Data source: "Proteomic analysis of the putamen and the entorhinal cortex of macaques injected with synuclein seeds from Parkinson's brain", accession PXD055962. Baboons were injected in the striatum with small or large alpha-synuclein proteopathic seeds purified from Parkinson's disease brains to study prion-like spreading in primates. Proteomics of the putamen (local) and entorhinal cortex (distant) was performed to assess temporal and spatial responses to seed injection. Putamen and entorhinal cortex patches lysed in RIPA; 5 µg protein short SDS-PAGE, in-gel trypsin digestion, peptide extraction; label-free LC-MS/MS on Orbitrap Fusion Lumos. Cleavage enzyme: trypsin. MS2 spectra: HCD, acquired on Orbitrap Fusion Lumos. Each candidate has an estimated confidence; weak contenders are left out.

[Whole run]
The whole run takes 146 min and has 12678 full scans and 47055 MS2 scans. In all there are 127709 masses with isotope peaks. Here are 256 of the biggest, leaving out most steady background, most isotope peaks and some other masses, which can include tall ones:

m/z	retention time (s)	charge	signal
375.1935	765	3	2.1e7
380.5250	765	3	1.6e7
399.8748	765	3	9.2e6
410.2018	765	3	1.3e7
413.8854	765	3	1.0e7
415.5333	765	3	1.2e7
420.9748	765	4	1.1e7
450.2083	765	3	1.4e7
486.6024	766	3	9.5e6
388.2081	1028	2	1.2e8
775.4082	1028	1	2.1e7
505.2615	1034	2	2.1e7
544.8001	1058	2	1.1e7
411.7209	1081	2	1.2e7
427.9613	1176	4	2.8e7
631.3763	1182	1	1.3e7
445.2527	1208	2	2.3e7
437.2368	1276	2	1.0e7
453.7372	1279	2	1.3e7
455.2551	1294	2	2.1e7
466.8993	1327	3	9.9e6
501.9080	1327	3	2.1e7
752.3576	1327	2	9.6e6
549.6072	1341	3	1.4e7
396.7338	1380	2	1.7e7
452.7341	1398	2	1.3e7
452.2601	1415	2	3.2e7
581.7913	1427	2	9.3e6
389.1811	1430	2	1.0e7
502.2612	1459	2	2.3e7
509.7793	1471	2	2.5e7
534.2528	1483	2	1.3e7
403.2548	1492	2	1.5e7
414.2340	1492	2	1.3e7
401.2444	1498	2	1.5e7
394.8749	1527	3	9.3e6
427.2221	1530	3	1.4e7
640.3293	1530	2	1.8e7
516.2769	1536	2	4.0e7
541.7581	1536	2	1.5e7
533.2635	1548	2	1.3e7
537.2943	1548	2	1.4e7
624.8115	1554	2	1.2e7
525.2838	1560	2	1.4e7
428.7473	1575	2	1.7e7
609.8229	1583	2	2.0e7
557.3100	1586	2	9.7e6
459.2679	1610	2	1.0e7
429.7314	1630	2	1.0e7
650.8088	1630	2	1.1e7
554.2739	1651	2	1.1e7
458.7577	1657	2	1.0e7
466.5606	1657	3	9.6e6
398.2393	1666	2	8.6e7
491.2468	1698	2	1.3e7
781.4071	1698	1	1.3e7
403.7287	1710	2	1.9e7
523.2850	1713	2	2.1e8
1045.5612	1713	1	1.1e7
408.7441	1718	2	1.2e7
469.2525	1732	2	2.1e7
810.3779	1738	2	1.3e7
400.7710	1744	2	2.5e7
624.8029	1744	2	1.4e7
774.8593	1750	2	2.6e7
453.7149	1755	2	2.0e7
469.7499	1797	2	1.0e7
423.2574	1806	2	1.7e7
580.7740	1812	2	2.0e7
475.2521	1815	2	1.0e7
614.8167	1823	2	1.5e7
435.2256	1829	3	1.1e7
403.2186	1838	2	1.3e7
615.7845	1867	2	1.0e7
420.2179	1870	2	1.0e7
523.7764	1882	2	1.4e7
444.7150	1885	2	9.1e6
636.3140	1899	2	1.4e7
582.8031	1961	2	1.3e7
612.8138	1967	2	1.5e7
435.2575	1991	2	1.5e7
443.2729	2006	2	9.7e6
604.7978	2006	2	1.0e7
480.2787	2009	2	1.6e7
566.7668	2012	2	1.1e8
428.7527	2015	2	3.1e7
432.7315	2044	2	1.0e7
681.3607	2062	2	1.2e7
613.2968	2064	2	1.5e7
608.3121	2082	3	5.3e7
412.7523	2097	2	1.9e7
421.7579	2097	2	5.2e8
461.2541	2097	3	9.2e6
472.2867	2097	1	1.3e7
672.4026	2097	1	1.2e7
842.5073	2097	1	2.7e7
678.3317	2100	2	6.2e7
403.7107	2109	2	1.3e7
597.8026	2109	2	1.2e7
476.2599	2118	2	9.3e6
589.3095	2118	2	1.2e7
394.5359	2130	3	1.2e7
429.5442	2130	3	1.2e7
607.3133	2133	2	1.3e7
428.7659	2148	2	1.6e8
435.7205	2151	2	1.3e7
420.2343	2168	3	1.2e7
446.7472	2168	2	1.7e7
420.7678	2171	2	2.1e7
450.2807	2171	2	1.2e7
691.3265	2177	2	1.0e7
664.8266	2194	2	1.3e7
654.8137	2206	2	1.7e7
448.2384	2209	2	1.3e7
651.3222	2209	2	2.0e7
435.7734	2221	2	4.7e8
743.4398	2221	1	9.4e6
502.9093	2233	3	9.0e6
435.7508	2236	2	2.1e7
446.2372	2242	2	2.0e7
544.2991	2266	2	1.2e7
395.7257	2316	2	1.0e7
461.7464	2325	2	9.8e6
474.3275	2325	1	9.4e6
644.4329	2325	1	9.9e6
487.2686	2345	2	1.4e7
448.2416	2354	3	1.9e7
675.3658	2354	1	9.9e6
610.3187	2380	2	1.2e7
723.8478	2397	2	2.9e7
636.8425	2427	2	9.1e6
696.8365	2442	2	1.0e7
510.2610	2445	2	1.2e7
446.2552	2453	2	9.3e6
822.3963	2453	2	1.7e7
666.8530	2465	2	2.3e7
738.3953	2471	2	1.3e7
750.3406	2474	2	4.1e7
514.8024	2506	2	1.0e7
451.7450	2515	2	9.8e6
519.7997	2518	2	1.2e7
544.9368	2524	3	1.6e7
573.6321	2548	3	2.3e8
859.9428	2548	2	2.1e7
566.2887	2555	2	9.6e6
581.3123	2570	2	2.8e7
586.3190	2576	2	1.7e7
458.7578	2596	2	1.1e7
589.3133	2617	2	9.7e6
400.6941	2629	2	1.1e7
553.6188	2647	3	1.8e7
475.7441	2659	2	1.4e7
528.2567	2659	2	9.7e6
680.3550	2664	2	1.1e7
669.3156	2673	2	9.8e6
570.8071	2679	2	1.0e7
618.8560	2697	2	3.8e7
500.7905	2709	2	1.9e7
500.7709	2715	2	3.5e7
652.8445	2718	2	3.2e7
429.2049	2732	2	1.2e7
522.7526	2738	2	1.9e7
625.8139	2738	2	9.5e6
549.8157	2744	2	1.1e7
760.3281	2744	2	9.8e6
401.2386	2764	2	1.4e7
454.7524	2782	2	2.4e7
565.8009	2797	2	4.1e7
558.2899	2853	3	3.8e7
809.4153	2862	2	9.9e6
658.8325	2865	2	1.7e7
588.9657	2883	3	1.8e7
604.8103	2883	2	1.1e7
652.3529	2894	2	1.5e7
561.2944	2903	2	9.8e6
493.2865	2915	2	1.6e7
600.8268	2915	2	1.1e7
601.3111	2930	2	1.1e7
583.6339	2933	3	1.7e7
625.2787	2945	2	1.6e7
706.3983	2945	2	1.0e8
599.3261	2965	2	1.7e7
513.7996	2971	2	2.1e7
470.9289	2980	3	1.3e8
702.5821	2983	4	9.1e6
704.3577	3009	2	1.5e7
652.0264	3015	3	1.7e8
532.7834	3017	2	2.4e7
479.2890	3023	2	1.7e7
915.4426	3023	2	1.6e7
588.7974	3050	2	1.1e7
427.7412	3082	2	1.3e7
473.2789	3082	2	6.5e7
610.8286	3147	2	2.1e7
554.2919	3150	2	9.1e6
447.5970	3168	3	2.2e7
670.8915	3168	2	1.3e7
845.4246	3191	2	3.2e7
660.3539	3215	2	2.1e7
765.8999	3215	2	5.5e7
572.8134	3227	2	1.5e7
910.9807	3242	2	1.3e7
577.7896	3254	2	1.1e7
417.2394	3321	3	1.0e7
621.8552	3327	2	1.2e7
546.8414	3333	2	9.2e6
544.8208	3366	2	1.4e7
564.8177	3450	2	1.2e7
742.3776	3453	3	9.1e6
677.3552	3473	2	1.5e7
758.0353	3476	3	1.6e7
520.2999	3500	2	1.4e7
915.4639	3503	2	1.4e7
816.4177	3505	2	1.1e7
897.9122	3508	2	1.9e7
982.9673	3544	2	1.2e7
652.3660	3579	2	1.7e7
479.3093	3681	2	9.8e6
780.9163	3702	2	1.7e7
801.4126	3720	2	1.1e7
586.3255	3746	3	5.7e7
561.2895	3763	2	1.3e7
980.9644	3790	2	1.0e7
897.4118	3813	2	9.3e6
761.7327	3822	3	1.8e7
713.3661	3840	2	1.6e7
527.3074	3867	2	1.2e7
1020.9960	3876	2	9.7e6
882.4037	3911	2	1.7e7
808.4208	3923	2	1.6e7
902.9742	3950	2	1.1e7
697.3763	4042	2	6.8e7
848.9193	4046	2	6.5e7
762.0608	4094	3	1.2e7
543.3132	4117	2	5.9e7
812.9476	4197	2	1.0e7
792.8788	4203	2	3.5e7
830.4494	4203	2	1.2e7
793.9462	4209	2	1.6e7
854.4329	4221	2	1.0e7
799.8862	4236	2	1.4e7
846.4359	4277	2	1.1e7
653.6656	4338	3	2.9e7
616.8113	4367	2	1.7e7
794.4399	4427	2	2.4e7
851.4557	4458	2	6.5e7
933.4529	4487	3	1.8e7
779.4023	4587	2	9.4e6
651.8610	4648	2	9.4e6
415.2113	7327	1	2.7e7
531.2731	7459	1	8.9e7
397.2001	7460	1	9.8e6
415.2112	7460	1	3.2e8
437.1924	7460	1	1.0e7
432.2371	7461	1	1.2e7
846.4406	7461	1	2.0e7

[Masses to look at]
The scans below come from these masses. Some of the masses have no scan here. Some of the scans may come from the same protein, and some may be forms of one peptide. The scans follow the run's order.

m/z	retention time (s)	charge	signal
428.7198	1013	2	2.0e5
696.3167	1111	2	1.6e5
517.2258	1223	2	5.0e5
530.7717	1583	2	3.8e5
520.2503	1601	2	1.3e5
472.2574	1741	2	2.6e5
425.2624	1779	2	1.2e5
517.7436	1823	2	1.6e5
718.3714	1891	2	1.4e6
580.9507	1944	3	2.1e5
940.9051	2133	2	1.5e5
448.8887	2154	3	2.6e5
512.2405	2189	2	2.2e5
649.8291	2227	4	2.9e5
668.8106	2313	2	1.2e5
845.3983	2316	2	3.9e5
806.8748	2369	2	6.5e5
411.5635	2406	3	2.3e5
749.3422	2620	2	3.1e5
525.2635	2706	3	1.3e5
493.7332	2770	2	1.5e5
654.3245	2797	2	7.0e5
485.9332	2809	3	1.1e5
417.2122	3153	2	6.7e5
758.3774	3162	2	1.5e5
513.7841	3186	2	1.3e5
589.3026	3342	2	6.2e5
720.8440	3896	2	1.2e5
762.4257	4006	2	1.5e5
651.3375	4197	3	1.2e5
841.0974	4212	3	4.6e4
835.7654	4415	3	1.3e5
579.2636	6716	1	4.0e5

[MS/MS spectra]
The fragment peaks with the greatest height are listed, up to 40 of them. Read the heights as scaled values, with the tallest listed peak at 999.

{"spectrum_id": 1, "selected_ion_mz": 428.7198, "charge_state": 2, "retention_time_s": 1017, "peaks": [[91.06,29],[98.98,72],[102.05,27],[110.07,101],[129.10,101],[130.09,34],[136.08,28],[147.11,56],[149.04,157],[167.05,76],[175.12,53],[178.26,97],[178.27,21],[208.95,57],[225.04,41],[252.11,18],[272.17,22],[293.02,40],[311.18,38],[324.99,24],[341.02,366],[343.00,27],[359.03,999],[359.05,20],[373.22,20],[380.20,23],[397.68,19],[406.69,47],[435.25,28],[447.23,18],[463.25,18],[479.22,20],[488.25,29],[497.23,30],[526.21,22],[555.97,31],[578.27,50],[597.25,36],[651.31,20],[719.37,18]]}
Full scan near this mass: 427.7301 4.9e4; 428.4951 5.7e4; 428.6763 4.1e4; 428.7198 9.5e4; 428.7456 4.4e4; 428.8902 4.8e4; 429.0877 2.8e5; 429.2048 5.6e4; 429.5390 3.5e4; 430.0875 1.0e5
Ranking:
1. HMQEALK - 90%
Protein: Microtubule associated protein 1A (MAP1A, A0A096NSP2, Papio anubis)
Fragment assignments: 110.07 imm(H); 129.10 y1-H2O; 147.11 y1; 597.25 b5; 130.09 y1-NH3; 102.05 imm(E); 526.21 b4; 719.37 y6

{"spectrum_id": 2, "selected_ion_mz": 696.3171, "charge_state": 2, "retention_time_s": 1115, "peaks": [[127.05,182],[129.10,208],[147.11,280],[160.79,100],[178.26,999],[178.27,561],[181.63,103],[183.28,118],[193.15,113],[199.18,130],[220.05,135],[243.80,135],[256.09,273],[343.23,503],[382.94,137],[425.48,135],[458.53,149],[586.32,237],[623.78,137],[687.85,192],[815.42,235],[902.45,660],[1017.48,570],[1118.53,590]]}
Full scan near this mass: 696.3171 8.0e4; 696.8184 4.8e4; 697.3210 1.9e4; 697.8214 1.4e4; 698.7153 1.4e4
Ranking:
1. GSETDSTQDQPVK - 99%
Protein: Glycylpeptide N-tetradecanoyltransferase (NMT1, A0A2I3LVG2, Papio anubis)
Fragment assignments: 902.45 y8; 1118.53 y10; 1017.48 y9; 343.23 y3; 147.11 y1; 256.09 b3-H2O; 586.32 y5; 815.42 y7; 129.10 y1-H2O; 127.05 b2-H2O

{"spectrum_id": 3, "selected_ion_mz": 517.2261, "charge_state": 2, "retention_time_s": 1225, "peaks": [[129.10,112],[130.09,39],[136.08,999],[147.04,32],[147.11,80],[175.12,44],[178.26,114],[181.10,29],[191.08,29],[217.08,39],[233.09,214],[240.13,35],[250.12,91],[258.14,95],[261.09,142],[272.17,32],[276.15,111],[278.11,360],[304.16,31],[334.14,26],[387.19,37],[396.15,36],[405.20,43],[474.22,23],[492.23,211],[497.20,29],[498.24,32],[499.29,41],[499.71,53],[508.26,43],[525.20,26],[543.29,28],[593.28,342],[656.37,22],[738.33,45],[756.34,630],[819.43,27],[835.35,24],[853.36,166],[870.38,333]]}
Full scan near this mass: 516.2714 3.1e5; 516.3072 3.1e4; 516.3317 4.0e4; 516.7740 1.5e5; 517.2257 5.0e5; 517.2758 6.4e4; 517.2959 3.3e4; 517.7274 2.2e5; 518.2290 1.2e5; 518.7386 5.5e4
Ranking:
1. YNYTSEEK - 99%
Protein: Cytoplasmic FMR1-interacting protein (CYFIP2, A0A2I3LE50, Papio anubis)
Fragment assignments: 136.08 imm(Y); 756.34 y6; 278.11 b2; 593.28 y5; 870.38 y7; 492.23 y4; 853.36 y7-NH3; 261.09 b2-NH3; 129.10 y1-H2O; 276.15 y2; 258.14 y2-H2O; 250.12 a2; 147.11 y1; 738.33 y6-H2O; 405.20 y3; 130.09 y1-NH3; 217.08 internal SE; 387.19 y3-H2O; 525.20 b4-NH3; 474.22 y4-H2O

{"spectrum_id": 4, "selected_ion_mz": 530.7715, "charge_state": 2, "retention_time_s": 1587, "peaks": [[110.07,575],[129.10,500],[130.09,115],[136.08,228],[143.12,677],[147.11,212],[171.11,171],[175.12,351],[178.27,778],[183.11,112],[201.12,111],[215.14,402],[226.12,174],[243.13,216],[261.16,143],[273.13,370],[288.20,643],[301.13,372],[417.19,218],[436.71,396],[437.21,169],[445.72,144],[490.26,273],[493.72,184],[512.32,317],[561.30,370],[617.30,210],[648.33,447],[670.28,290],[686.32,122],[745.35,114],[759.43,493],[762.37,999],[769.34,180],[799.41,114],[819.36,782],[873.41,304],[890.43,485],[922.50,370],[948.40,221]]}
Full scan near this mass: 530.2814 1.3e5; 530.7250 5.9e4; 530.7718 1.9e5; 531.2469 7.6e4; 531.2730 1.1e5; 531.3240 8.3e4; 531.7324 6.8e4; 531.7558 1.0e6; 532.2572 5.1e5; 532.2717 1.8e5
Ranking:
1. GLQNSASDLR - 99%
Protein: SRC kinase signaling inhibitor 1 (SRCIN1, A0A096P567, Papio anubis)
Fragment assignments: 762.37 y7; 143.12 a2; 288.20 y2; 890.43 y8; 648.33 y6; 436.71 y8-H2O++; 561.30 y5; 175.12 y1; 873.41 y8-NH3; 490.26 y4; 171.11 b2; 437.21 y8-NH3++; 445.72 y8++; 745.35 y7-NH3
Another precursor seems to contribute: HYGGLTGLNK, charge 2, m/z 530.28; its peaks: 147.11 y1; 261.16 y2; 301.13 b2; 686.32 b7; 759.43 y8; 799.41 b8; 922.50 y9

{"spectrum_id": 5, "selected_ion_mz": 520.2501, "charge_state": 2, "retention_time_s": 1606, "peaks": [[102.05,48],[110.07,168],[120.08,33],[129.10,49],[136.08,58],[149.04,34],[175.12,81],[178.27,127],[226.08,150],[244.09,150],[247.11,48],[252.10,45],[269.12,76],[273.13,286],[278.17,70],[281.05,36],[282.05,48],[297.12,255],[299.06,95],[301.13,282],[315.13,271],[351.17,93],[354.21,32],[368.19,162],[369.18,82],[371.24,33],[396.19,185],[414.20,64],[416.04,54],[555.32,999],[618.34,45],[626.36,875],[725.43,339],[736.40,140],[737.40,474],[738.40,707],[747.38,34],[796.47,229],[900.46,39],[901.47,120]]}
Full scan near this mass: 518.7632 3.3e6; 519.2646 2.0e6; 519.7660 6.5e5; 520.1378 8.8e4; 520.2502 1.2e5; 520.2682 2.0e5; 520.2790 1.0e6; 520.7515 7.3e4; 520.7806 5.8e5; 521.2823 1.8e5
Ranking:
1. EYEAEGITK - 90%
Protein: Methylcrotonoyl-CoA carboxylase beta chain, mitochondrial (MCCC2, A0A096NBM9, Papio anubis)
Fragment assignments: 136.08 imm(Y); 129.10 y1-H2O; 102.05 a1; 618.34 y6; 747.38 y7

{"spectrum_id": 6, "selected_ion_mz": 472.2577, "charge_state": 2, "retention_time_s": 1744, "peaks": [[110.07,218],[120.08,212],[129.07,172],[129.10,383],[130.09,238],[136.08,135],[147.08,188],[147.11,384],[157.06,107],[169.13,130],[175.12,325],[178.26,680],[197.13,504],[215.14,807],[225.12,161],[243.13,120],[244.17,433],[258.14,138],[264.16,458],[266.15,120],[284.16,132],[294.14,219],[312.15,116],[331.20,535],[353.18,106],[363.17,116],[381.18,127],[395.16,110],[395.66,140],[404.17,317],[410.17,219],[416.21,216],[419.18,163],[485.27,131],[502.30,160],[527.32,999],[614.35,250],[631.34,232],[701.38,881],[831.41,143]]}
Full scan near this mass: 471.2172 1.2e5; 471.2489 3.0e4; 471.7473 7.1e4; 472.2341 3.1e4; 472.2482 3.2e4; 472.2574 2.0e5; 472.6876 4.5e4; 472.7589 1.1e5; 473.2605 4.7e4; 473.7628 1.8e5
Ranking:
1. ELSSPVSPK - 99%
Protein: Microtubule associated protein 1A (MAP1A, A0A096NSP2, Papio anubis)
Fragment assignments: 527.32 y5; 701.38 y7; 215.14 a2; 331.20 y3; 197.13 internal PV; 264.16 y5++; 244.17 y2; 147.11 y1; 129.10 y1-H2O; 614.35 y6; 130.09 y1-NH3; 225.12 b2-H2O; 284.16 internal SPV; 169.13 internal PV-CO; 243.13 b2; 266.15 internal SPV-H2O; 312.15 b3-H2O

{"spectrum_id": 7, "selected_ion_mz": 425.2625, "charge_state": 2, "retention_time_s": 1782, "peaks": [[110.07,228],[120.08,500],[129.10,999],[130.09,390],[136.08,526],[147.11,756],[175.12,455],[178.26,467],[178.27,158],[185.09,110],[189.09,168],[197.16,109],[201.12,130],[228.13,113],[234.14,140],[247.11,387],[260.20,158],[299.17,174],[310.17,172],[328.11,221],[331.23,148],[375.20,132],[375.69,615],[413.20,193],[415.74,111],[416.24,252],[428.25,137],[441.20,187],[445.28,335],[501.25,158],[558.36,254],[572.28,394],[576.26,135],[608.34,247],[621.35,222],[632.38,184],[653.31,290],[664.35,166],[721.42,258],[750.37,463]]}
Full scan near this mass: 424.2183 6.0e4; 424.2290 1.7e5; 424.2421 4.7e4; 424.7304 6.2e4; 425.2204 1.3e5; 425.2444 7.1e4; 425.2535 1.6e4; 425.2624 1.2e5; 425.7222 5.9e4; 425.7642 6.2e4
Ranking:
1. KLYNLAK - 80%
2. KYIQGLK - 15%
The evidence is split between these peptides.
Protein: Deubiquitinating protein VCPIP1 (VCPIP1, A0A096MX02, Papio anubis), if the peptide is right
Fragment assignments (best match): 129.10 y1-H2O; 147.11 y1; 136.08 imm(Y); 130.09 y1-NH3; 445.28 y4; 721.42 y6; 608.34 y5; 632.38 b5; 299.17 internal NLA; 331.23 y3; 428.25 y4-NH3; 201.12 y2-NH3

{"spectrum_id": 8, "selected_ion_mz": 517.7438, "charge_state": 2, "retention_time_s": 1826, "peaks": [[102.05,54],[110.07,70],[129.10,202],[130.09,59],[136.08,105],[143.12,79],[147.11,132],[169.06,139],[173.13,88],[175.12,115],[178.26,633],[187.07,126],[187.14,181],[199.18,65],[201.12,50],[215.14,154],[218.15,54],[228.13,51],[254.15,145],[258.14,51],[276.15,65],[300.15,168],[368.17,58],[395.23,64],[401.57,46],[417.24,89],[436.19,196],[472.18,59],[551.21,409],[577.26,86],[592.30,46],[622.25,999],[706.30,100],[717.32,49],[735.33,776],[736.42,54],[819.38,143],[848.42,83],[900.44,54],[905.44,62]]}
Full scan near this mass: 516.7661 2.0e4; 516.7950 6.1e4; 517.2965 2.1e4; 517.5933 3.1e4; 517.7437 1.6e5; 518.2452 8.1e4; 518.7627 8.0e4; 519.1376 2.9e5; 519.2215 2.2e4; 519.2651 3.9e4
Ranking:
1. EGILADC(cam)EK - 99%
Protein: Solute carrier family 7 member 14 (SLC7A14, A0A096N7Z7, Papio anubis)
Fragment assignments: 622.25 y5; 735.33 y6; 551.21 y4; 129.10 y1-H2O; 436.19 y3; 300.15 b3; 169.06 b2-H2O; 147.11 y1; 187.07 b2; 848.42 y7; 276.15 y2; 395.23 b4-H2O; 905.44 y8; 130.09 y1-NH3; 368.17 y6++; 102.05 a1; 258.14 y2-H2O; 717.32 y6-H2O

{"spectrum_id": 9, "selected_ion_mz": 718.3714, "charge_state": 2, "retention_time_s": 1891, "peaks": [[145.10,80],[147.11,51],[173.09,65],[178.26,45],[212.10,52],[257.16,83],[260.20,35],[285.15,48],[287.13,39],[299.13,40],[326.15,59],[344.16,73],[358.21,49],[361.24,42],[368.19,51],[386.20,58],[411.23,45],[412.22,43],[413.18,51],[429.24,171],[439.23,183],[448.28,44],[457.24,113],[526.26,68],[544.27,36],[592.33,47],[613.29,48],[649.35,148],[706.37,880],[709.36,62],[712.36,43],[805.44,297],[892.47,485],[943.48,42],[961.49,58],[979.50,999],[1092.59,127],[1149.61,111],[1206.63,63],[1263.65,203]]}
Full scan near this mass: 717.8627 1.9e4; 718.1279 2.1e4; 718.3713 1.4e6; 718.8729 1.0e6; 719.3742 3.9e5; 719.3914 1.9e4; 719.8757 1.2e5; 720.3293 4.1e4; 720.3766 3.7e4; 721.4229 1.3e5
Ranking:
1. ATGGGLSSVGGGSSTIK - 99%
Protein: Keratin, type II cytoskeletal 6B (KRT6B, P04259, Homo sapiens) (or a close relative), a common contaminant
Fragment assignments: 979.50 y11; 706.37 y8; 892.47 y10; 805.44 y9; 1263.65 y15; 439.23 b6-H2O; 429.24 a6; 649.35 y7; 1092.59 y12; 457.24 b6; 1149.61 y13; 145.10 a2; 344.16 b5; 526.26 b7-H2O; 173.09 b2; 1206.63 y14; 709.36 p-H2O++; 326.15 b5-H2O; 961.49 y11-H2O; 212.10 b3-H2O; 147.11 y1; 613.29 b8-H2O; 285.15 internal GGGL; 592.33 y6; 448.28 y4; 712.36 b9-H2O; 361.24 y3; 287.13 b4; 544.27 b7; 260.20 y2

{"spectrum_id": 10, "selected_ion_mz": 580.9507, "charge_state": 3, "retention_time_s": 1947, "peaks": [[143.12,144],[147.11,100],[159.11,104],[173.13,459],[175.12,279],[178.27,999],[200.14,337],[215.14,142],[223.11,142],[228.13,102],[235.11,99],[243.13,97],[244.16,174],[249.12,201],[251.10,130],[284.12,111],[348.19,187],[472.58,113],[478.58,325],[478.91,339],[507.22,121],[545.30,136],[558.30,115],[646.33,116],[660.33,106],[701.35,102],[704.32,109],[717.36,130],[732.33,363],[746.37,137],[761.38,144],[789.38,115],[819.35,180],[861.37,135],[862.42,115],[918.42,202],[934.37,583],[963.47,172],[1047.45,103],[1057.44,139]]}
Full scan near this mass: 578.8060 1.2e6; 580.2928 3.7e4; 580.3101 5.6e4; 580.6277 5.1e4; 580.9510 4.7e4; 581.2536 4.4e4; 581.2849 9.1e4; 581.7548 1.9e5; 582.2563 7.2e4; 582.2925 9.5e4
Ranking:
1. YSAQTNITDESLDRK - 90%
Protein: Microtubule associated protein 1A (MAP1A, A0A096NSP2, Papio anubis)
Fragment assignments: 963.47 y8; 223.11 a2; 251.10 b2; 646.33 y11++; 789.38 y14++; 862.42 y7; 701.35 y12-H2O++; 147.11 y1
Another precursor seems to contribute: NLDDGIDDER, charge 2, m/z 581.25; its peaks: 175.12 y1; 228.13 b2; 704.32 y6; 819.35 y7; 934.37 y8; 1047.45 y9

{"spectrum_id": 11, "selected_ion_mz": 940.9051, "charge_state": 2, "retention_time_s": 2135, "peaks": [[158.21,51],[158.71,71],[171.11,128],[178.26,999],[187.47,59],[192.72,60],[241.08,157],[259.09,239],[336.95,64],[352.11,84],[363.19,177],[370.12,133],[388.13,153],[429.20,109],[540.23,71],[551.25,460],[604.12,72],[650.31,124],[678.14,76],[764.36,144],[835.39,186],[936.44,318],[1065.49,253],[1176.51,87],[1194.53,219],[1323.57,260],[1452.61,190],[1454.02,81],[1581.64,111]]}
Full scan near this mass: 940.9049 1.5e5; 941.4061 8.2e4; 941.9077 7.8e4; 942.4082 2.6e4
Ranking:
1. AVEEEEEETANVGMSEK - 99%
Protein: Microtubule associated protein 1A (MAP1A, A0A096NSP2, Papio anubis)
Fragment assignments: 551.25 y5; 936.44 y9; 1323.57 y12; 1065.49 y10; 259.09 internal EE; 1194.53 y11; 1452.61 y13; 835.39 y8; 363.19 y3; 241.08 internal EE-H2O; 388.13 internal EEE; 764.36 y7; 370.12 internal EEE-H2O; 171.11 b2; 650.31 y6; 1581.64 y14; 429.20 b4; 1176.51 y11-H2O; 540.23 b5-H2O

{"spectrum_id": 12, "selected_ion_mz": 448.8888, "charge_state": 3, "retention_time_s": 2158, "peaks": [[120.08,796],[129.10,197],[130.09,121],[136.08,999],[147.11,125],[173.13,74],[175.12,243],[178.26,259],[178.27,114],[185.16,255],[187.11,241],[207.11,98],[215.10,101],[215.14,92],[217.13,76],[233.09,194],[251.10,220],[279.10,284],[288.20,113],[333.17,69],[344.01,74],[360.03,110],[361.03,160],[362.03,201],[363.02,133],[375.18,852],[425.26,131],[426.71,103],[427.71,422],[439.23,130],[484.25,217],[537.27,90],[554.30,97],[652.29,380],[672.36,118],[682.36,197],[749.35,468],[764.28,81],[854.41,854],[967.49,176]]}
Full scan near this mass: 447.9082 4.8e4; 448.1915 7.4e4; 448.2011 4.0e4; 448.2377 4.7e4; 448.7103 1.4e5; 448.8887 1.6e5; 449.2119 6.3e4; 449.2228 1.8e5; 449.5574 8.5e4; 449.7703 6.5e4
Ranking:
1. YDVIGDQEHLR - 99%
Protein: Ubiquitin specific peptidase 48 (USP48, A0A2I3LY94, Papio anubis)
Fragment assignments: 136.08 imm(Y); 854.41 y7; 427.71 y7++; 279.10 b2; 175.12 y1; 187.11 internal DV-CO; 251.10 a2; 484.25 y8++; 682.36 y5; 967.49 y8; 425.26 y3; 288.20 y2; 215.10 internal DV; 554.30 y4; 333.17 y5-NH3++

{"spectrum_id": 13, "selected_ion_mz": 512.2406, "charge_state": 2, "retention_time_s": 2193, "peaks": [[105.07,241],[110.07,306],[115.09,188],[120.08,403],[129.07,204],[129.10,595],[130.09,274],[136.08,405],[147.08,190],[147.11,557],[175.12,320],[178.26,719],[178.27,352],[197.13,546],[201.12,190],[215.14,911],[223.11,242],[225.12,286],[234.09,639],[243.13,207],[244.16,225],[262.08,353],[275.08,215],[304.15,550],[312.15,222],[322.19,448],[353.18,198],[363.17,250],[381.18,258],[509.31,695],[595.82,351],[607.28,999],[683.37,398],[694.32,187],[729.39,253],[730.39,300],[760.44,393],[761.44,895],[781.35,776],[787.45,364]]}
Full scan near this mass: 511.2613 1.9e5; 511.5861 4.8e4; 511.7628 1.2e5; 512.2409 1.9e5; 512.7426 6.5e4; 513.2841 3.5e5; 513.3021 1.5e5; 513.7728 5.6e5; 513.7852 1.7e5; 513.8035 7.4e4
Compared with scan 6, this peptide measures about 79.97 Da heavier. Shared peaks include scan 6's b2, y1 and y2. Shifted by that mass, divided by the ion's charge: scan 6's y5 to 607.28, y5++ to 304.15, y6 to 694.32, y7 to 781.35.
Ranking:
1. ELSSPVS(ph)PK - 90%
Protein: Microtubule associated protein 1A (MAP1A, A0A096NSP2, Papio anubis)
Fragment assignments: 607.28 y5; 215.14 a2; 781.35 y7; 509.31 y5-H3PO4; 129.10 y1-H2O; 147.11 y1; 304.15 y5++; 683.37 y7-H3PO4; 225.12 b2-H2O; 130.09 y1-NH3; 244.16 y2; 312.15 b3-H2O; 243.13 b2; 694.32 y6

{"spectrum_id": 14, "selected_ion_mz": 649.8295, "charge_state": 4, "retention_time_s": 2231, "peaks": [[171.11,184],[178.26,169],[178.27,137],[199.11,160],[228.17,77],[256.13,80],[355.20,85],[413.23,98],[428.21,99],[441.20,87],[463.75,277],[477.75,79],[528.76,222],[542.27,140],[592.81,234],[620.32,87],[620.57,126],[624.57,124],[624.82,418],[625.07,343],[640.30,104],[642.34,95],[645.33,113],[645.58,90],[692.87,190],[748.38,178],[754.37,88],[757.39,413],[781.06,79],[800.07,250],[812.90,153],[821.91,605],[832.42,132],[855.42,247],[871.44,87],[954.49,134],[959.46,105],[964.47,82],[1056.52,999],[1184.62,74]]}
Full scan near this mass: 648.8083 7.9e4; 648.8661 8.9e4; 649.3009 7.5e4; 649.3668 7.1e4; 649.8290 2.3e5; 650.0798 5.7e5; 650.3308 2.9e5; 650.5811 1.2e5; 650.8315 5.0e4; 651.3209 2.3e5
Ranking:
1. TPGVGKEDAVEETVKPGPEEGTLEK - 99%
Protein: Microtubule associated protein 1A (MAP1A, A0A096NSP2, Papio anubis)
Fragment assignments: 1056.52 y10; 821.91 y15++; 757.39 y14++; 800.07 y23+++; 855.42 b9; 592.81 y11++; 528.76 y10++; 692.87 y13++; 171.11 a2; 748.38 y14-H2O++; 199.11 b2; 812.90 y15-H2O++; 542.27 b11++; 954.49 b10; 832.42 y24+++; 624.57 y24++++; 645.33 p-H2O++++; 959.46 y9; 428.21 b9++; 642.34 y12++; 645.58 p-NH3++++; 871.44 y16++; 355.20 b4; 964.47 y18++; 256.13 b3; 781.06 y22+++; 477.75 b10++; 228.17 internal VK; 1184.62 y11

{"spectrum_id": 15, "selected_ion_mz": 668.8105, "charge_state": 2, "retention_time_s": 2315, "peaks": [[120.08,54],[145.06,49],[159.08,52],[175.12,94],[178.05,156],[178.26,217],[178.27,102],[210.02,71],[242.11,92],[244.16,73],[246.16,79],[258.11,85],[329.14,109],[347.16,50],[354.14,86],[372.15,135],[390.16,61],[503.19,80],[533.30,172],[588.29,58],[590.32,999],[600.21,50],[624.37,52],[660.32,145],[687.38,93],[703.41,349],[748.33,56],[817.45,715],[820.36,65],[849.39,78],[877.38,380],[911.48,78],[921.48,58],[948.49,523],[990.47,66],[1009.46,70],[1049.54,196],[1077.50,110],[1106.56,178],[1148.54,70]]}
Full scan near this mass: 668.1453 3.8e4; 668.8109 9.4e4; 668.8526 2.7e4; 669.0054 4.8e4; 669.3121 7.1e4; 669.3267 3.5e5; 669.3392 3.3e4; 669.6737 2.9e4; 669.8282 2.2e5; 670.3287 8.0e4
Ranking:
1. TSASIGS(fo)LC(cam)ADAR - 85%
2. none of these - 15%
Protein: Myelin proteolipid protein (PLP1, A0A096NXY6, Papio anubis)
Fragment assignments: 877.38 y8; 1077.50 y10; 329.14 b4-H2O; 175.12 y1; 242.11 b3-H2O; 246.16 y2; 1148.54 y11; 990.47 y9; 820.36 y7; 347.16 b4

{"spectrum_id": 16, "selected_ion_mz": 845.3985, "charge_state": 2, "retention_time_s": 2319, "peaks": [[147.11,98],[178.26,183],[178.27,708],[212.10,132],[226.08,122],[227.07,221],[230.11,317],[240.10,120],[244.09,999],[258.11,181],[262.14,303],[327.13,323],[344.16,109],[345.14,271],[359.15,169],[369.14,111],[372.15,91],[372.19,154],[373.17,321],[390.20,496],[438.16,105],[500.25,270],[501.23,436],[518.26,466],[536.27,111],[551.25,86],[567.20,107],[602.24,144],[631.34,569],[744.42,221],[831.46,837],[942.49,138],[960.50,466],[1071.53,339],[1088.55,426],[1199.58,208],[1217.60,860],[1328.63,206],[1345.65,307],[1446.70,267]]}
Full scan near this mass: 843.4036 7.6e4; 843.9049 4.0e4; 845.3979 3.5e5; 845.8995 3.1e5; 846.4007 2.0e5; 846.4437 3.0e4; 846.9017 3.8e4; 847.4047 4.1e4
Ranking:
1. DQTQEQESLLQQDK - 99%
Protein: Microtubule associated protein 1A (MAP1A, A0A096NSP2, Papio anubis)
Fragment assignments: 244.09 b2; 1217.60 y10; 831.46 y7; 631.34 y5; 390.20 y3; 518.26 y4; 960.50 y8; 501.23 y4-NH3; 1088.55 y9; 1071.53 y9-NH3; 327.13 b3-H2O; 373.17 y3-NH3; 230.11 internal QT; 1345.65 y11; 262.14 y2; 345.14 b3; 500.25 y4-H2O; 1446.70 y12; 744.42 y6; 227.07 b2-NH3; 1199.58 y10-H2O; 1328.63 y11-NH3; 258.11 internal QE; 359.15 internal TQE; 372.19 y3-H2O; 602.24 b5; 942.49 y8-H2O; 212.10 internal QT-H2O; 226.08 b2-H2O; 240.10 internal QE-H2O; 536.27 y9-NH3++; 147.11 y1; 372.15 internal QQD

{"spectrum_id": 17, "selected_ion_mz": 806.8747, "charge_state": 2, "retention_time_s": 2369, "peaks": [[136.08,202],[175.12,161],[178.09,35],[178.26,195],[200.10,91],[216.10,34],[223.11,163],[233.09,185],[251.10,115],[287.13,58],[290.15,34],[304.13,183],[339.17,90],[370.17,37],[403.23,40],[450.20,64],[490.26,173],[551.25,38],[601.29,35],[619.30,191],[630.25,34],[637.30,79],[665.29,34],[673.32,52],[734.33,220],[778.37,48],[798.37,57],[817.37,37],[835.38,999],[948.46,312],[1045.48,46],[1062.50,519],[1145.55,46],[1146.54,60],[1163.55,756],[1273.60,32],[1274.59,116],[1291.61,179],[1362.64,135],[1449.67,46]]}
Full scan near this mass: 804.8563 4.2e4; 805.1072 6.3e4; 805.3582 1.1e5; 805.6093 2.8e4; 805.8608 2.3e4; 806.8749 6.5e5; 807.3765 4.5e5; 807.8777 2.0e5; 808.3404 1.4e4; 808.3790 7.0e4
Compared with scan 10, the neutral mass is about 128.10 Da lighter. Recurring here: scan 10's b2. Moved by the same mass: scan 10's y7 to 734.33 (y6 here), y8 to 835.38 (y7 here).
Ranking:
1. YSAQTNITDESLDR - 99%
Protein: Microtubule associated protein 1A (MAP1A, A0A096NSP2, Papio anubis)
Fragment assignments: 835.38 y7; 1163.55 y10; 1062.50 y9; 948.46 y8; 734.33 y6; 136.08 imm(Y); 619.30 y5; 233.09 b2-H2O; 304.13 b3-H2O; 1291.61 y11; 490.26 y4; 223.11 a2; 175.12 y1; 1362.64 y12; 1274.59 y11-NH3; 251.10 b2; 200.10 internal AQ; 637.30 y11-H2O++; 450.20 b4; 287.13 internal SAQ; 798.37 p-NH3++; 673.32 y12-NH3++; 778.37 b7; 1449.67 y13; 1145.55 y10-H2O; 1045.48 y9-NH3; 403.23 y3; 551.25 b5; 817.37 y7-H2O; 601.29 y5-H2O; 665.29 b6; 290.15 y2; 216.10 internal TN; 1273.60 y11-H2O

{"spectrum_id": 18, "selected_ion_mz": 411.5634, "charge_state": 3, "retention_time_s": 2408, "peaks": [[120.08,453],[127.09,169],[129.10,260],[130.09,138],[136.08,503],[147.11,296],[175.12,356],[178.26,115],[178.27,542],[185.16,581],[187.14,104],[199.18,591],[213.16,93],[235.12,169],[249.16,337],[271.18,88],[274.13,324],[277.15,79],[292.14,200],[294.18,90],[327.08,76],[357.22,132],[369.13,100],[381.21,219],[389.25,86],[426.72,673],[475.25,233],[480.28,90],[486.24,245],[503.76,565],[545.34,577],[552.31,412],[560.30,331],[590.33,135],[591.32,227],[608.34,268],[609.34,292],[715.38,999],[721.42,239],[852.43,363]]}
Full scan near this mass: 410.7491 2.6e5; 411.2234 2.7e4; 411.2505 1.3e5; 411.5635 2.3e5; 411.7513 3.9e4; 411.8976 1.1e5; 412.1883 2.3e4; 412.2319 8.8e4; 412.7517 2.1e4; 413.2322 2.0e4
Ranking:
1. LIGPHYYTLR - 99%
Protein: Solute carrier family 7 member 14 (SLC7A14, A0A096N7Z7, Papio anubis)
Fragment assignments: 715.38 y5; 426.72 y6++; 199.18 a2; 503.76 y8++; 136.08 imm(Y); 552.31 y4; 852.43 y6; 175.12 y1; 560.30 y9++; 475.25 y7++; 292.14 internal GPH; 235.12 internal PH; 271.18 y2-NH3; 389.25 y3
Another precursor seems to contribute: VLQVSFK, charge 2, m/z 410.75; its peaks: 147.11 y1; 213.16 b2; 294.18 y2; 381.21 y3; 480.28 y4; 608.34 y5; 721.42 y6

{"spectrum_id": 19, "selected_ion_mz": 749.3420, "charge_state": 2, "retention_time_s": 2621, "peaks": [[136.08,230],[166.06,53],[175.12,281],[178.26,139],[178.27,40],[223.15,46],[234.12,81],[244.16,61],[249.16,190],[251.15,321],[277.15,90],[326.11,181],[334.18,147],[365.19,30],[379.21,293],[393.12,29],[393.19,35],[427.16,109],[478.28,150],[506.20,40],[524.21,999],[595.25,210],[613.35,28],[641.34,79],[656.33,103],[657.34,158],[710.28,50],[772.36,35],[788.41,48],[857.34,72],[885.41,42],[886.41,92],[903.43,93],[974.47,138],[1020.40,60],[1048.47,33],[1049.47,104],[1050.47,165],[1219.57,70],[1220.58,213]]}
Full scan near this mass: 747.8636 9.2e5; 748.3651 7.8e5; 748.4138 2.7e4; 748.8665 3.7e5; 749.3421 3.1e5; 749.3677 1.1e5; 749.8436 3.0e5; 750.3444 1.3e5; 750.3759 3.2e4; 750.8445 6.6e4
Ranking:
1. LHQVYFDAPTC(triox)R - 90%
Protein: Synaptophysin (SYP, A0A096MN00, Papio anubis)
Fragment assignments: 524.21 y4; 251.15 b2; 379.21 b3; 175.12 y1; 136.08 imm(Y); 595.25 y5; 326.11 y2; 478.28 b4; 974.47 b8; 427.16 y3; 903.43 b7; 886.41 b7-NH3; 641.34 b5; 857.34 y7; 1020.40 y8; 710.28 y6; 788.41 b6; 223.15 a2; 506.20 y4-H2O; 365.19 internal HQV; 613.35 a5

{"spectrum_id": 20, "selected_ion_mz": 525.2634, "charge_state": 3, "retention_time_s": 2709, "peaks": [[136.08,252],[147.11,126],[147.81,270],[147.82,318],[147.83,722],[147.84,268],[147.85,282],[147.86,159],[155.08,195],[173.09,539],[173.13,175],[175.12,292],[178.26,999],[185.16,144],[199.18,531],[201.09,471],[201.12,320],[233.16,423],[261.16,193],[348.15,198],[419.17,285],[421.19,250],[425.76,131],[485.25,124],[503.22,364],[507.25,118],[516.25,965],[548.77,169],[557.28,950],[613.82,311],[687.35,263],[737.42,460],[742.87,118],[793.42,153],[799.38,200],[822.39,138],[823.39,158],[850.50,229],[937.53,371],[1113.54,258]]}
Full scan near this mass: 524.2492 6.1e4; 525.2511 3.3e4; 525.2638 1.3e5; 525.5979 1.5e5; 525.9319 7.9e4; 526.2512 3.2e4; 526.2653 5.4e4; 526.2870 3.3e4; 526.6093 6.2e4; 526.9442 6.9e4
Ranking:
1. AEFLGSGLLQHNC(cam)K - 99%
Protein: Long-chain-fatty-acid--CoA ligase (ACSL6, A0A8I5NS62, Papio anubis)
Fragment assignments: 557.28 y10++; 173.09 a2; 201.09 b2; 613.82 y11++; 687.35 y12++; 1113.54 y10; 421.19 y3; 799.38 y6; 348.15 b3; 147.11 y1; 485.25 y8++; 742.87 y13-H2O++

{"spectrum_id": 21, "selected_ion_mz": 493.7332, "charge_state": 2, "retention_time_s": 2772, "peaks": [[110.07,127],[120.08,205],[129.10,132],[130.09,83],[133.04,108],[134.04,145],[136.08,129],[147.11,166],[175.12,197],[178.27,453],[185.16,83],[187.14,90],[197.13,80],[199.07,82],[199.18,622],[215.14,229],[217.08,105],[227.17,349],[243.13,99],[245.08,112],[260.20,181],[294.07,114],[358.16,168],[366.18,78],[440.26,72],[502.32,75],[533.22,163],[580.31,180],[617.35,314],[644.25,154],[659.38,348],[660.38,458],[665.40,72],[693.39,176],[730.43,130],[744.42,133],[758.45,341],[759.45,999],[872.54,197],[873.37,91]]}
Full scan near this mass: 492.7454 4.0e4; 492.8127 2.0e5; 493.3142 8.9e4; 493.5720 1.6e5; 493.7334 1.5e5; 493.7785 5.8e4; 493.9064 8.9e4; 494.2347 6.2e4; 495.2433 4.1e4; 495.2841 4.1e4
Ranking:
1. LTLHDLC(cam)D - 99%
Protein: a variant or close relative of Tropomyosin 3 (A0A2I3LZC2, Papio anubis)
Fragment assignments: 215.14 b2; 580.31 b5; 693.39 b6; 134.04 y1; 110.07 imm(H); 294.07 y2; 133.04 imm(C(cam)); 873.37 y7; 187.14 a2; 197.13 b2-H2O; 665.40 a6

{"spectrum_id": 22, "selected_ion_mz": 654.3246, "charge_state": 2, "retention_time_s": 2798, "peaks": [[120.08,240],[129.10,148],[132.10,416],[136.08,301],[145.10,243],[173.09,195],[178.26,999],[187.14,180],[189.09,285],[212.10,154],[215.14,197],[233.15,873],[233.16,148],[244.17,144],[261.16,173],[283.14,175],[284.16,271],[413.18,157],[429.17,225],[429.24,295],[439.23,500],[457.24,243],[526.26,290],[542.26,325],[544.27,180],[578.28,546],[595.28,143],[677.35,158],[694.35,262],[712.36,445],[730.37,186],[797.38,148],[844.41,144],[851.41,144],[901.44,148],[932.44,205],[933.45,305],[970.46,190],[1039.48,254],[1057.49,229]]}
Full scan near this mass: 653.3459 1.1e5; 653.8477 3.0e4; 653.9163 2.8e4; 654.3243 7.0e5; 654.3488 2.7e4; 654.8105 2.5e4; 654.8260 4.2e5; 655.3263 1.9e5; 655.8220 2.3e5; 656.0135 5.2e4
Against scan 9, this peptide measures about 128.09 Da lighter. The peaks in common include that scan's b2, b6 and b7. Moved by the same mass: that scan's y2 to 132.10 (y1 here), y3 to 233.15 (y2 here), y8 to 578.28 (y7 here), y9 to 677.35 (y8 here), y11 to 851.41 (y10 here).
Ranking:
1. ATGGGLSSVGGGSSTI - 99%
Protein: Keratin, type II cytoskeletal 6B (KRT6B, P04259, Homo sapiens) (or a close relative), a common contaminant
Fragment assignments: 233.15 y2; 578.28 y7; 439.23 b6-H2O; 712.36 b9-H2O; 132.10 y1; 429.24 a6; 526.26 b7-H2O; 189.09 internal ST; 145.10 a2; 457.24 b6; 1057.49 b14-H2O; 215.14 y2-H2O; 173.09 b2; 970.46 b13-H2O; 730.37 b9; 544.27 b7; 677.35 y8; 212.10 b3-H2O; 901.44 b12; 844.41 b11; 851.41 y10

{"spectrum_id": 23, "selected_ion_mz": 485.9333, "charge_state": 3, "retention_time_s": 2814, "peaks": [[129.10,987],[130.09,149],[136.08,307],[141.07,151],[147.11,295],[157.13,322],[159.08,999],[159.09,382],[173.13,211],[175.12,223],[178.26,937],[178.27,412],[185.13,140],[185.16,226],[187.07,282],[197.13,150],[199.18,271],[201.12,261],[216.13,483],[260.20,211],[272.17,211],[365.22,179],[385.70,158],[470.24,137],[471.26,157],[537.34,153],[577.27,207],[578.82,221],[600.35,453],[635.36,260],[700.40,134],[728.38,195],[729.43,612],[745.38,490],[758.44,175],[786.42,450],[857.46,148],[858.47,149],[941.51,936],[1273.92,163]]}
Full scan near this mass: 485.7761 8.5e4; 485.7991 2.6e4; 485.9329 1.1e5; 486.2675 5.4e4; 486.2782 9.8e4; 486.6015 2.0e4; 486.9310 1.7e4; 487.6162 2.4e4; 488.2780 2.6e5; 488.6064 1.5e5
Ranking:
1. DALSKPDPC(cam)VILK - 99%
Protein: Copine-4 (CPNE4, A0A096N0N0, Papio anubis)
Fragment assignments: 159.08 a2; 129.10 y1-H2O; 941.51 y8; 729.43 y6; 147.11 y1; 187.07 b2; 635.36 y11++; 578.82 y10++; 260.20 y2; 365.22 y6++; 471.26 y8++; 130.09 y1-NH3; 470.24 internal PC(cam)VI

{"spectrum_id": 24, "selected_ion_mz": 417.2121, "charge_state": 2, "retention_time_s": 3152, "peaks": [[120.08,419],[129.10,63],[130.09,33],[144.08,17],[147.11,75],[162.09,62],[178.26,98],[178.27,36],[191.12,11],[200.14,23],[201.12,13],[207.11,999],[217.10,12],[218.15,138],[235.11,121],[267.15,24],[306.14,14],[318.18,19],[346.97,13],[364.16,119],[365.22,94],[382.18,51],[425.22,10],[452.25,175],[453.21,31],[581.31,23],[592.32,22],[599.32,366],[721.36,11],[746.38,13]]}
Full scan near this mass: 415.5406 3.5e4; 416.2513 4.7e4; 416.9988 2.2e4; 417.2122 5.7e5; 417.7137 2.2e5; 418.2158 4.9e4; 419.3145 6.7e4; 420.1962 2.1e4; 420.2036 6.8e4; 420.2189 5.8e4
Ranking:
1. SFFSFAK - 99%
Protein: Vesicle amine transport 1 like (VAT1L, A0A096NH62, Papio anubis)
Fragment assignments: 207.11 a2; 120.08 imm(F); 599.32 y5; 452.25 y4; 218.15 y2; 235.11 b2; 364.16 b3-H2O; 365.22 y3; 147.11 y1; 129.10 y1-H2O; 382.18 b3; 130.09 y1-NH3; 453.21 internal FSFA; 581.31 y5-H2O; 200.14 y2-H2O; 306.14 internal SFA; 746.38 y6; 201.12 y2-NH3; 217.10 b2-H2O

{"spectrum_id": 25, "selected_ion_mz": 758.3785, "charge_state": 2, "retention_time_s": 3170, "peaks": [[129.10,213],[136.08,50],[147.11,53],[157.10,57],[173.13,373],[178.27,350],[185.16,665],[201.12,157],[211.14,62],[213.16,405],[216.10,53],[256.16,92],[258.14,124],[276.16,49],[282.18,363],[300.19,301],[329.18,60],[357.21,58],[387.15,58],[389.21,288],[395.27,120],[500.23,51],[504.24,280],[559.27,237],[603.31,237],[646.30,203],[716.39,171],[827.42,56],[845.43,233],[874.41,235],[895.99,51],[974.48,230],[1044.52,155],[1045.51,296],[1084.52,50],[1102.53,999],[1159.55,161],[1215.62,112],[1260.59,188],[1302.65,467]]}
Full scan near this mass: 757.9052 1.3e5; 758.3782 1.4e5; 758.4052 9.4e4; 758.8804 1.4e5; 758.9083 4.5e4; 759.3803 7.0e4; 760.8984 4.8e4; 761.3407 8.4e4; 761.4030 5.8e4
Ranking:
1. GVVTN(deam)GLDLSPADEK - 98%
Protein: Neurofilament medium polypeptide (NEFM, A0A2I3LY52, Papio anubis)
Fragment assignments: 282.18 internal VVT-H2O; 300.19 internal VVT; 559.27 y5; 874.41 y8; 129.10 a2; 646.30 y6; 1260.59 y12; 1159.55 y11; 1044.52 y10; 258.14 y2-H2O; 256.16 b3; 357.21 b4; 157.10 b2; 147.11 y1; 276.16 y2

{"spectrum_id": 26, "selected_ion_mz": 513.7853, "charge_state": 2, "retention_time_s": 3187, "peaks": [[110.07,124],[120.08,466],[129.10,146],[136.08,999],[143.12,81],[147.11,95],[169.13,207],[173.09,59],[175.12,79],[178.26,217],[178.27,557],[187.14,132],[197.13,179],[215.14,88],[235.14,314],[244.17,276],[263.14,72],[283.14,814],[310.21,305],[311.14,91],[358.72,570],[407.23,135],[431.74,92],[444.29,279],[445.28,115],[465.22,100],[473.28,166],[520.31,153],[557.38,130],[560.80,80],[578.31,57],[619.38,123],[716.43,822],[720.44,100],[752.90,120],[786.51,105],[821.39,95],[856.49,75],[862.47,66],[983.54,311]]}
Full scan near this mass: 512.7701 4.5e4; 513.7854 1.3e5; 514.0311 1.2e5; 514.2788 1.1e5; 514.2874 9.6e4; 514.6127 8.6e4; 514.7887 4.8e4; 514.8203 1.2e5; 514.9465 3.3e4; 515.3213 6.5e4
Ranking:
1. FYPVLYPK - 99%
Protein: Ubiquitin specific peptidase 48 (USP48, A0A2I3LY94, Papio anubis)
Fragment assignments: 136.08 imm(Y); 716.43 y6; 283.14 a2; 358.72 y6++; 120.08 imm(F); 310.21 internal PVL; 244.17 y2; 169.13 internal PV-CO; 197.13 internal PV; 473.28 internal YPVL; 520.31 y4; 129.10 y1-H2O; 407.23 y3; 619.38 y5; 147.11 y1; 431.74 y7-NH3++; 311.14 b2

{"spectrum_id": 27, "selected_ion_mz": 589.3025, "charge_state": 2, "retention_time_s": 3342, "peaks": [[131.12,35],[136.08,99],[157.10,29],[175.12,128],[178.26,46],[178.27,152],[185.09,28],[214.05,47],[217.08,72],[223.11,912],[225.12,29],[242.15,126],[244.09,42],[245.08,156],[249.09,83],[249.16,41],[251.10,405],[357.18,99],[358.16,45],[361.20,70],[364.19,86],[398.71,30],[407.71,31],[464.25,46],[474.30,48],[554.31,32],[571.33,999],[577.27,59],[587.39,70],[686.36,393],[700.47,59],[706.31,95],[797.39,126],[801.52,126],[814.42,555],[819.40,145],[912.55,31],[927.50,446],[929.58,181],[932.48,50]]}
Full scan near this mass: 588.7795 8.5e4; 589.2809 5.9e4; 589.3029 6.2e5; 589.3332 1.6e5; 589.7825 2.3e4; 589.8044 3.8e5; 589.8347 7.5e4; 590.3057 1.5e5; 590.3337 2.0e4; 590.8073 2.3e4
Ranking:
1. SYLQDPIWR - 99%
Protein: Cytoplasmic FMR1-interacting protein (CYFIP2, A0A2I3LE50, Papio anubis)
Fragment assignments: 571.33 y4; 223.11 a2; 814.42 y6; 927.50 y7; 251.10 b2; 686.36 y5; 175.12 y1; 242.15 internal LQ; 797.39 y6-NH3; 357.18 internal LQD; 136.08 imm(Y); 364.19 b3; 361.20 y2; 464.25 y7++; 244.09 internal QD; 554.31 y4-NH3; 407.71 y6++; 398.71 y6-H2O++

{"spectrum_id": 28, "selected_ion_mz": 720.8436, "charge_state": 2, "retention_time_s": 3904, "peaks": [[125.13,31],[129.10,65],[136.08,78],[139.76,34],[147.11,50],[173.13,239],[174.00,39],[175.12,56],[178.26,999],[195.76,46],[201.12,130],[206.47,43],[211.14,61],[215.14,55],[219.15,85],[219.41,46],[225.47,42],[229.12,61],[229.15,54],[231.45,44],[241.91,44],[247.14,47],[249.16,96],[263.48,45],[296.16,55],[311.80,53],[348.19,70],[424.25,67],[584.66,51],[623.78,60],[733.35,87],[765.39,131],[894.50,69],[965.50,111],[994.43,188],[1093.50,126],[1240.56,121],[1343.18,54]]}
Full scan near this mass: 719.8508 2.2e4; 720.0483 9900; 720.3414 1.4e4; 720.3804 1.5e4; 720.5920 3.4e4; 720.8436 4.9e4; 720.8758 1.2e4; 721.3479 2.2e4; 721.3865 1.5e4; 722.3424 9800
Ranking:
1. SIFVTC(cam)GDWDLK - 90%
Protein: ERI1 exoribonuclease 3 (ERI3, A0A096N7D8, Papio anubis)
Fragment assignments: 173.13 a2; 994.43 y8; 201.12 b2; 1093.50 y9; 1240.56 y10; 733.35 y6; 348.19 b3; 129.10 y1-H2O; 147.11 y1

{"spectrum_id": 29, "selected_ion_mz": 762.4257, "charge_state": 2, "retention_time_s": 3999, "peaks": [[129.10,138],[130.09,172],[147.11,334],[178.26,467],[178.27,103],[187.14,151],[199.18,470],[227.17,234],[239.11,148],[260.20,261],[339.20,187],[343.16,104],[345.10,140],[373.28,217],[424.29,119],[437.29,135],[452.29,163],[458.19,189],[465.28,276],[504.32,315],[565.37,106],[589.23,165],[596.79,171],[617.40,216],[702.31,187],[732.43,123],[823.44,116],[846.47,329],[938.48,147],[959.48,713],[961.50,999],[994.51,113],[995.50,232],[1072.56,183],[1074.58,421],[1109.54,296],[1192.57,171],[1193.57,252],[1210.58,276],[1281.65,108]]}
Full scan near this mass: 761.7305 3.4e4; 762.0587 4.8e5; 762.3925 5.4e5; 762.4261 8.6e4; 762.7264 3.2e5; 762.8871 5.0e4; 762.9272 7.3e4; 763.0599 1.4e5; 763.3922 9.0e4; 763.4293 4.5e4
Ranking:
1. PALGILPPENFVEK - 85%
2. none of these - 15%
Protein: 4-aminobutyrate aminotransferase, mitochondrial (ABAT, A0A2I3N2G8, Papio anubis)
Fragment assignments: 959.48 y8; 147.11 y1; 339.20 b4; 1072.56 y9; 130.09 y1-NH3; 452.29 b5; 129.10 y1-H2O; 424.29 a5; 565.37 b6

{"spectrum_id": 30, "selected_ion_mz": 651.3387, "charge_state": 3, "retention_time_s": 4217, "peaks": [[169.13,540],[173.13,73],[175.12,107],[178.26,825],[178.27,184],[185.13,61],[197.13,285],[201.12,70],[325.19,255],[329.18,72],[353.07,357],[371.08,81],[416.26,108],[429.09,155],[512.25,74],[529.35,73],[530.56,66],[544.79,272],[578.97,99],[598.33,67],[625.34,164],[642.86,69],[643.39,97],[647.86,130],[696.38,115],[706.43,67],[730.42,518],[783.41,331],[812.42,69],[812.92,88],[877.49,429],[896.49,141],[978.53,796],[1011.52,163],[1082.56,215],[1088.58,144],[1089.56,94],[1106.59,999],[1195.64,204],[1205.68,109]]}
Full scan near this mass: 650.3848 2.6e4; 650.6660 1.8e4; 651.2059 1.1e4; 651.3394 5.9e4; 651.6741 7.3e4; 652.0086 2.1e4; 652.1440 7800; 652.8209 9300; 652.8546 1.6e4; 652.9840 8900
Ranking:
1. LSQEEAVLADLSALEAHR - 99%
Protein: Microtubule actin crosslinking factor 1 (MACF1, A0A096N0N1, Papio anubis)
Fragment assignments: 783.41 y7; 1082.56 y10; 1195.64 y11; 625.34 y5; 1011.52 y9; 896.49 y8; 647.86 y12++; 696.38 y6; 175.12 y1; 812.92 y15++ iso1; 512.25 y4; 173.13 a2; 329.18 b3; 201.12 b2; 812.42 y15++; 598.33 y11++

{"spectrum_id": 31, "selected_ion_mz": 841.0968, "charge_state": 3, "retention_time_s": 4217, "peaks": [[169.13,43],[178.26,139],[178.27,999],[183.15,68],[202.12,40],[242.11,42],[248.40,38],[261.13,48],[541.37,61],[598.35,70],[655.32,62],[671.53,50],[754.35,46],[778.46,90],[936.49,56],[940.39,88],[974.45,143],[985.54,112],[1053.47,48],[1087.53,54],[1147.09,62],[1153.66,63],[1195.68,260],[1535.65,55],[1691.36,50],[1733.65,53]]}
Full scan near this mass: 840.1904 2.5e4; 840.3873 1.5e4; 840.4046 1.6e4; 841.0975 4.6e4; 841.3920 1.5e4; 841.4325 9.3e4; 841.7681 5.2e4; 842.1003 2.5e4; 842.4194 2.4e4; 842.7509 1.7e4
Ranking:
1. M(ox)LDLYC(cam)QISSVPIGYSHPALLK - 90%
Protein: 4-aminobutyrate aminotransferase, mitochondrial (ABAT, A0A2I3N2G8, Papio anubis)
Fragment assignments: 1195.68 y11; 985.54 y9; 940.39 b7; 598.35 y11++; 655.32 internal PIGYSH; 541.37 y5; 261.13 b2; 1053.47 b8

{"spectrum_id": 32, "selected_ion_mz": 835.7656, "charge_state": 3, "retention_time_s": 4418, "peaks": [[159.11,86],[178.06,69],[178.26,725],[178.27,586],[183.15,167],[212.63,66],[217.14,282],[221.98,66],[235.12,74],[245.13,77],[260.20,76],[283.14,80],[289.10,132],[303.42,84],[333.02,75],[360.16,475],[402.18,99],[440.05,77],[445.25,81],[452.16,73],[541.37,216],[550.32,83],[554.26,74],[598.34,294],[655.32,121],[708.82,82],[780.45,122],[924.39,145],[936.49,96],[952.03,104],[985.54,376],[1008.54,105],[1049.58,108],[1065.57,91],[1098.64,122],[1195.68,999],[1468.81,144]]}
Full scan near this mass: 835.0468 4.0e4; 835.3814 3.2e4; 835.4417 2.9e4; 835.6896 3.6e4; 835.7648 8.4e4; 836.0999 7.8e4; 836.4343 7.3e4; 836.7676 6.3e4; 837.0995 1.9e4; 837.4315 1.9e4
Compared with scan 31, this peptide measures about 15.99 Da lighter. The peaks in common include scan 31's y5, y9, y11 and y11++. Shifted by that mass: that scan's b2 to 245.13, b7 to 924.39.
Ranking:
1. MLDLYC(cam)QISSVPIGYSHPALLK - 90%
Protein: 4-aminobutyrate aminotransferase, mitochondrial (ABAT, A0A2I3N2G8, Papio anubis)
Fragment assignments: 1195.68 y11; 360.16 b3; 985.54 y9; 598.34 y11++; 217.14 a2; 541.37 y5; 924.39 b7; 1468.81 y14; 289.10 internal C(cam)Q; 655.32 internal PIGYSH; 402.18 internal C(cam)QI; 245.13 b2; 260.20 y2; 235.12 internal HP; 452.16 internal YC(cam)Q

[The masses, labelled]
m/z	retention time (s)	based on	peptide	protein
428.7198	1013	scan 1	HMQEALK	MAP1A
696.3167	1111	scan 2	GSETDSTQDQPVK	NMT1
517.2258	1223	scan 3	YNYTSEEK	CYFIP2
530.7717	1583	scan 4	GLQNSASDLR	SRCIN1
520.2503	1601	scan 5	EYEAEGITK	MCCC2
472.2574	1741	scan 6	ELSSPVSPK	MAP1A
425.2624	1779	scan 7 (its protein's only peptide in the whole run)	KLYNLAK (uncertain)	VCPIP1, if the peptide is right (rests on one peptide)
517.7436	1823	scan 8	EGILADC(cam)EK	SLC7A14
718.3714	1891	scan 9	ATGGGLSSVGGGSSTIK	KRT6B of Homo sapiens (or a close relative), a contaminant
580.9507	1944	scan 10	YSAQTNITDESLDRK	MAP1A
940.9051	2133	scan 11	AVEEEEEETANVGMSEK	MAP1A
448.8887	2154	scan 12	YDVIGDQEHLR	USP48
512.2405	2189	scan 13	ELSSPVS(ph)PK	MAP1A
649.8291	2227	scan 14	TPGVGKEDAVEETVKPGPEEGTLEK	MAP1A
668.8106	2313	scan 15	TSASIGS(fo)LC(cam)ADAR	PLP1
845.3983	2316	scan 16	DQTQEQESLLQQDK	MAP1A
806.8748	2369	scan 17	YSAQTNITDESLDR	MAP1A
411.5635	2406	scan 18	LIGPHYYTLR	SLC7A14
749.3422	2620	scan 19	LHQVYFDAPTC(triox)R	SYP
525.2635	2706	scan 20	AEFLGSGLLQHNC(cam)K	ACSL6
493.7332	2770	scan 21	LTLHDLC(cam)D	a variant or close relative of Tropomyosin 3 (A0A2I3LZC2)
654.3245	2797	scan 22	ATGGGLSSVGGGSSTI	KRT6B of Homo sapiens (or a close relative), a contaminant
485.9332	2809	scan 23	DALSKPDPC(cam)VILK	CPNE4
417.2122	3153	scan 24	SFFSFAK	VAT1L
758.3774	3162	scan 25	GVVTN(deam)GLDLSPADEK	NEFM
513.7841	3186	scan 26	FYPVLYPK	USP48
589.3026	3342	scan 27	SYLQDPIWR	CYFIP2
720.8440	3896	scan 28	SIFVTC(cam)GDWDLK	ERI3
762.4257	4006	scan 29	PALGILPPENFVEK	ABAT
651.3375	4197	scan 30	LSQEEAVLADLSALEAHR	MACF1
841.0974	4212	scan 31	M(ox)LDLYC(cam)QISSVPIGYSHPALLK	ABAT
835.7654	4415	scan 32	MLDLYC(cam)QISSVPIGYSHPALLK	ABAT
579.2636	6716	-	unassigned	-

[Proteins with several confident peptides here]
- Scans 1, 6, 10, 11, 13, 14, 16 and 17: 7 peptides of Microtubule associated protein 1A (MAP1A, A0A096NSP2, Papio anubis). These scans cover residues 684-690, 937-953, 1036-1060, 1273-1287, 1591-1604 and 2031-2039 of its 2818 residues.
- Scans 3 and 27: 2 peptides of Cytoplasmic FMR1-interacting protein (CYFIP2, A0A2I3LE50, Papio anubis). These scans cover residues 414-421 and 1075-1083 of its 1227 residues.
- Scans 8 and 18: 2 peptides of Solute carrier family 7 member 14 (SLC7A14, A0A096N7Z7, Papio anubis). These scans cover residues 453-461 and 536-545 of its 771 residues.
- Scans 9 and 22: 2 peptides of Keratin, type II cytoskeletal 6B (KRT6B, P04259, Homo sapiens), a common contaminant. These scans cover residues 534-550 of its 564 residues.
- Scans 12 and 26: 2 peptides of Ubiquitin specific peptidase 48 (USP48, A0A2I3LY94, Papio anubis). These scans cover residues 118-128 and 169-176 of its 748 residues.
- Scans 29, 31 and 32: 2 peptides of 4-aminobutyrate aminotransferase, mitochondrial (ABAT, A0A2I3N2G8, Papio anubis). These scans cover residues 93-114 and 129-142 of its 516 residues.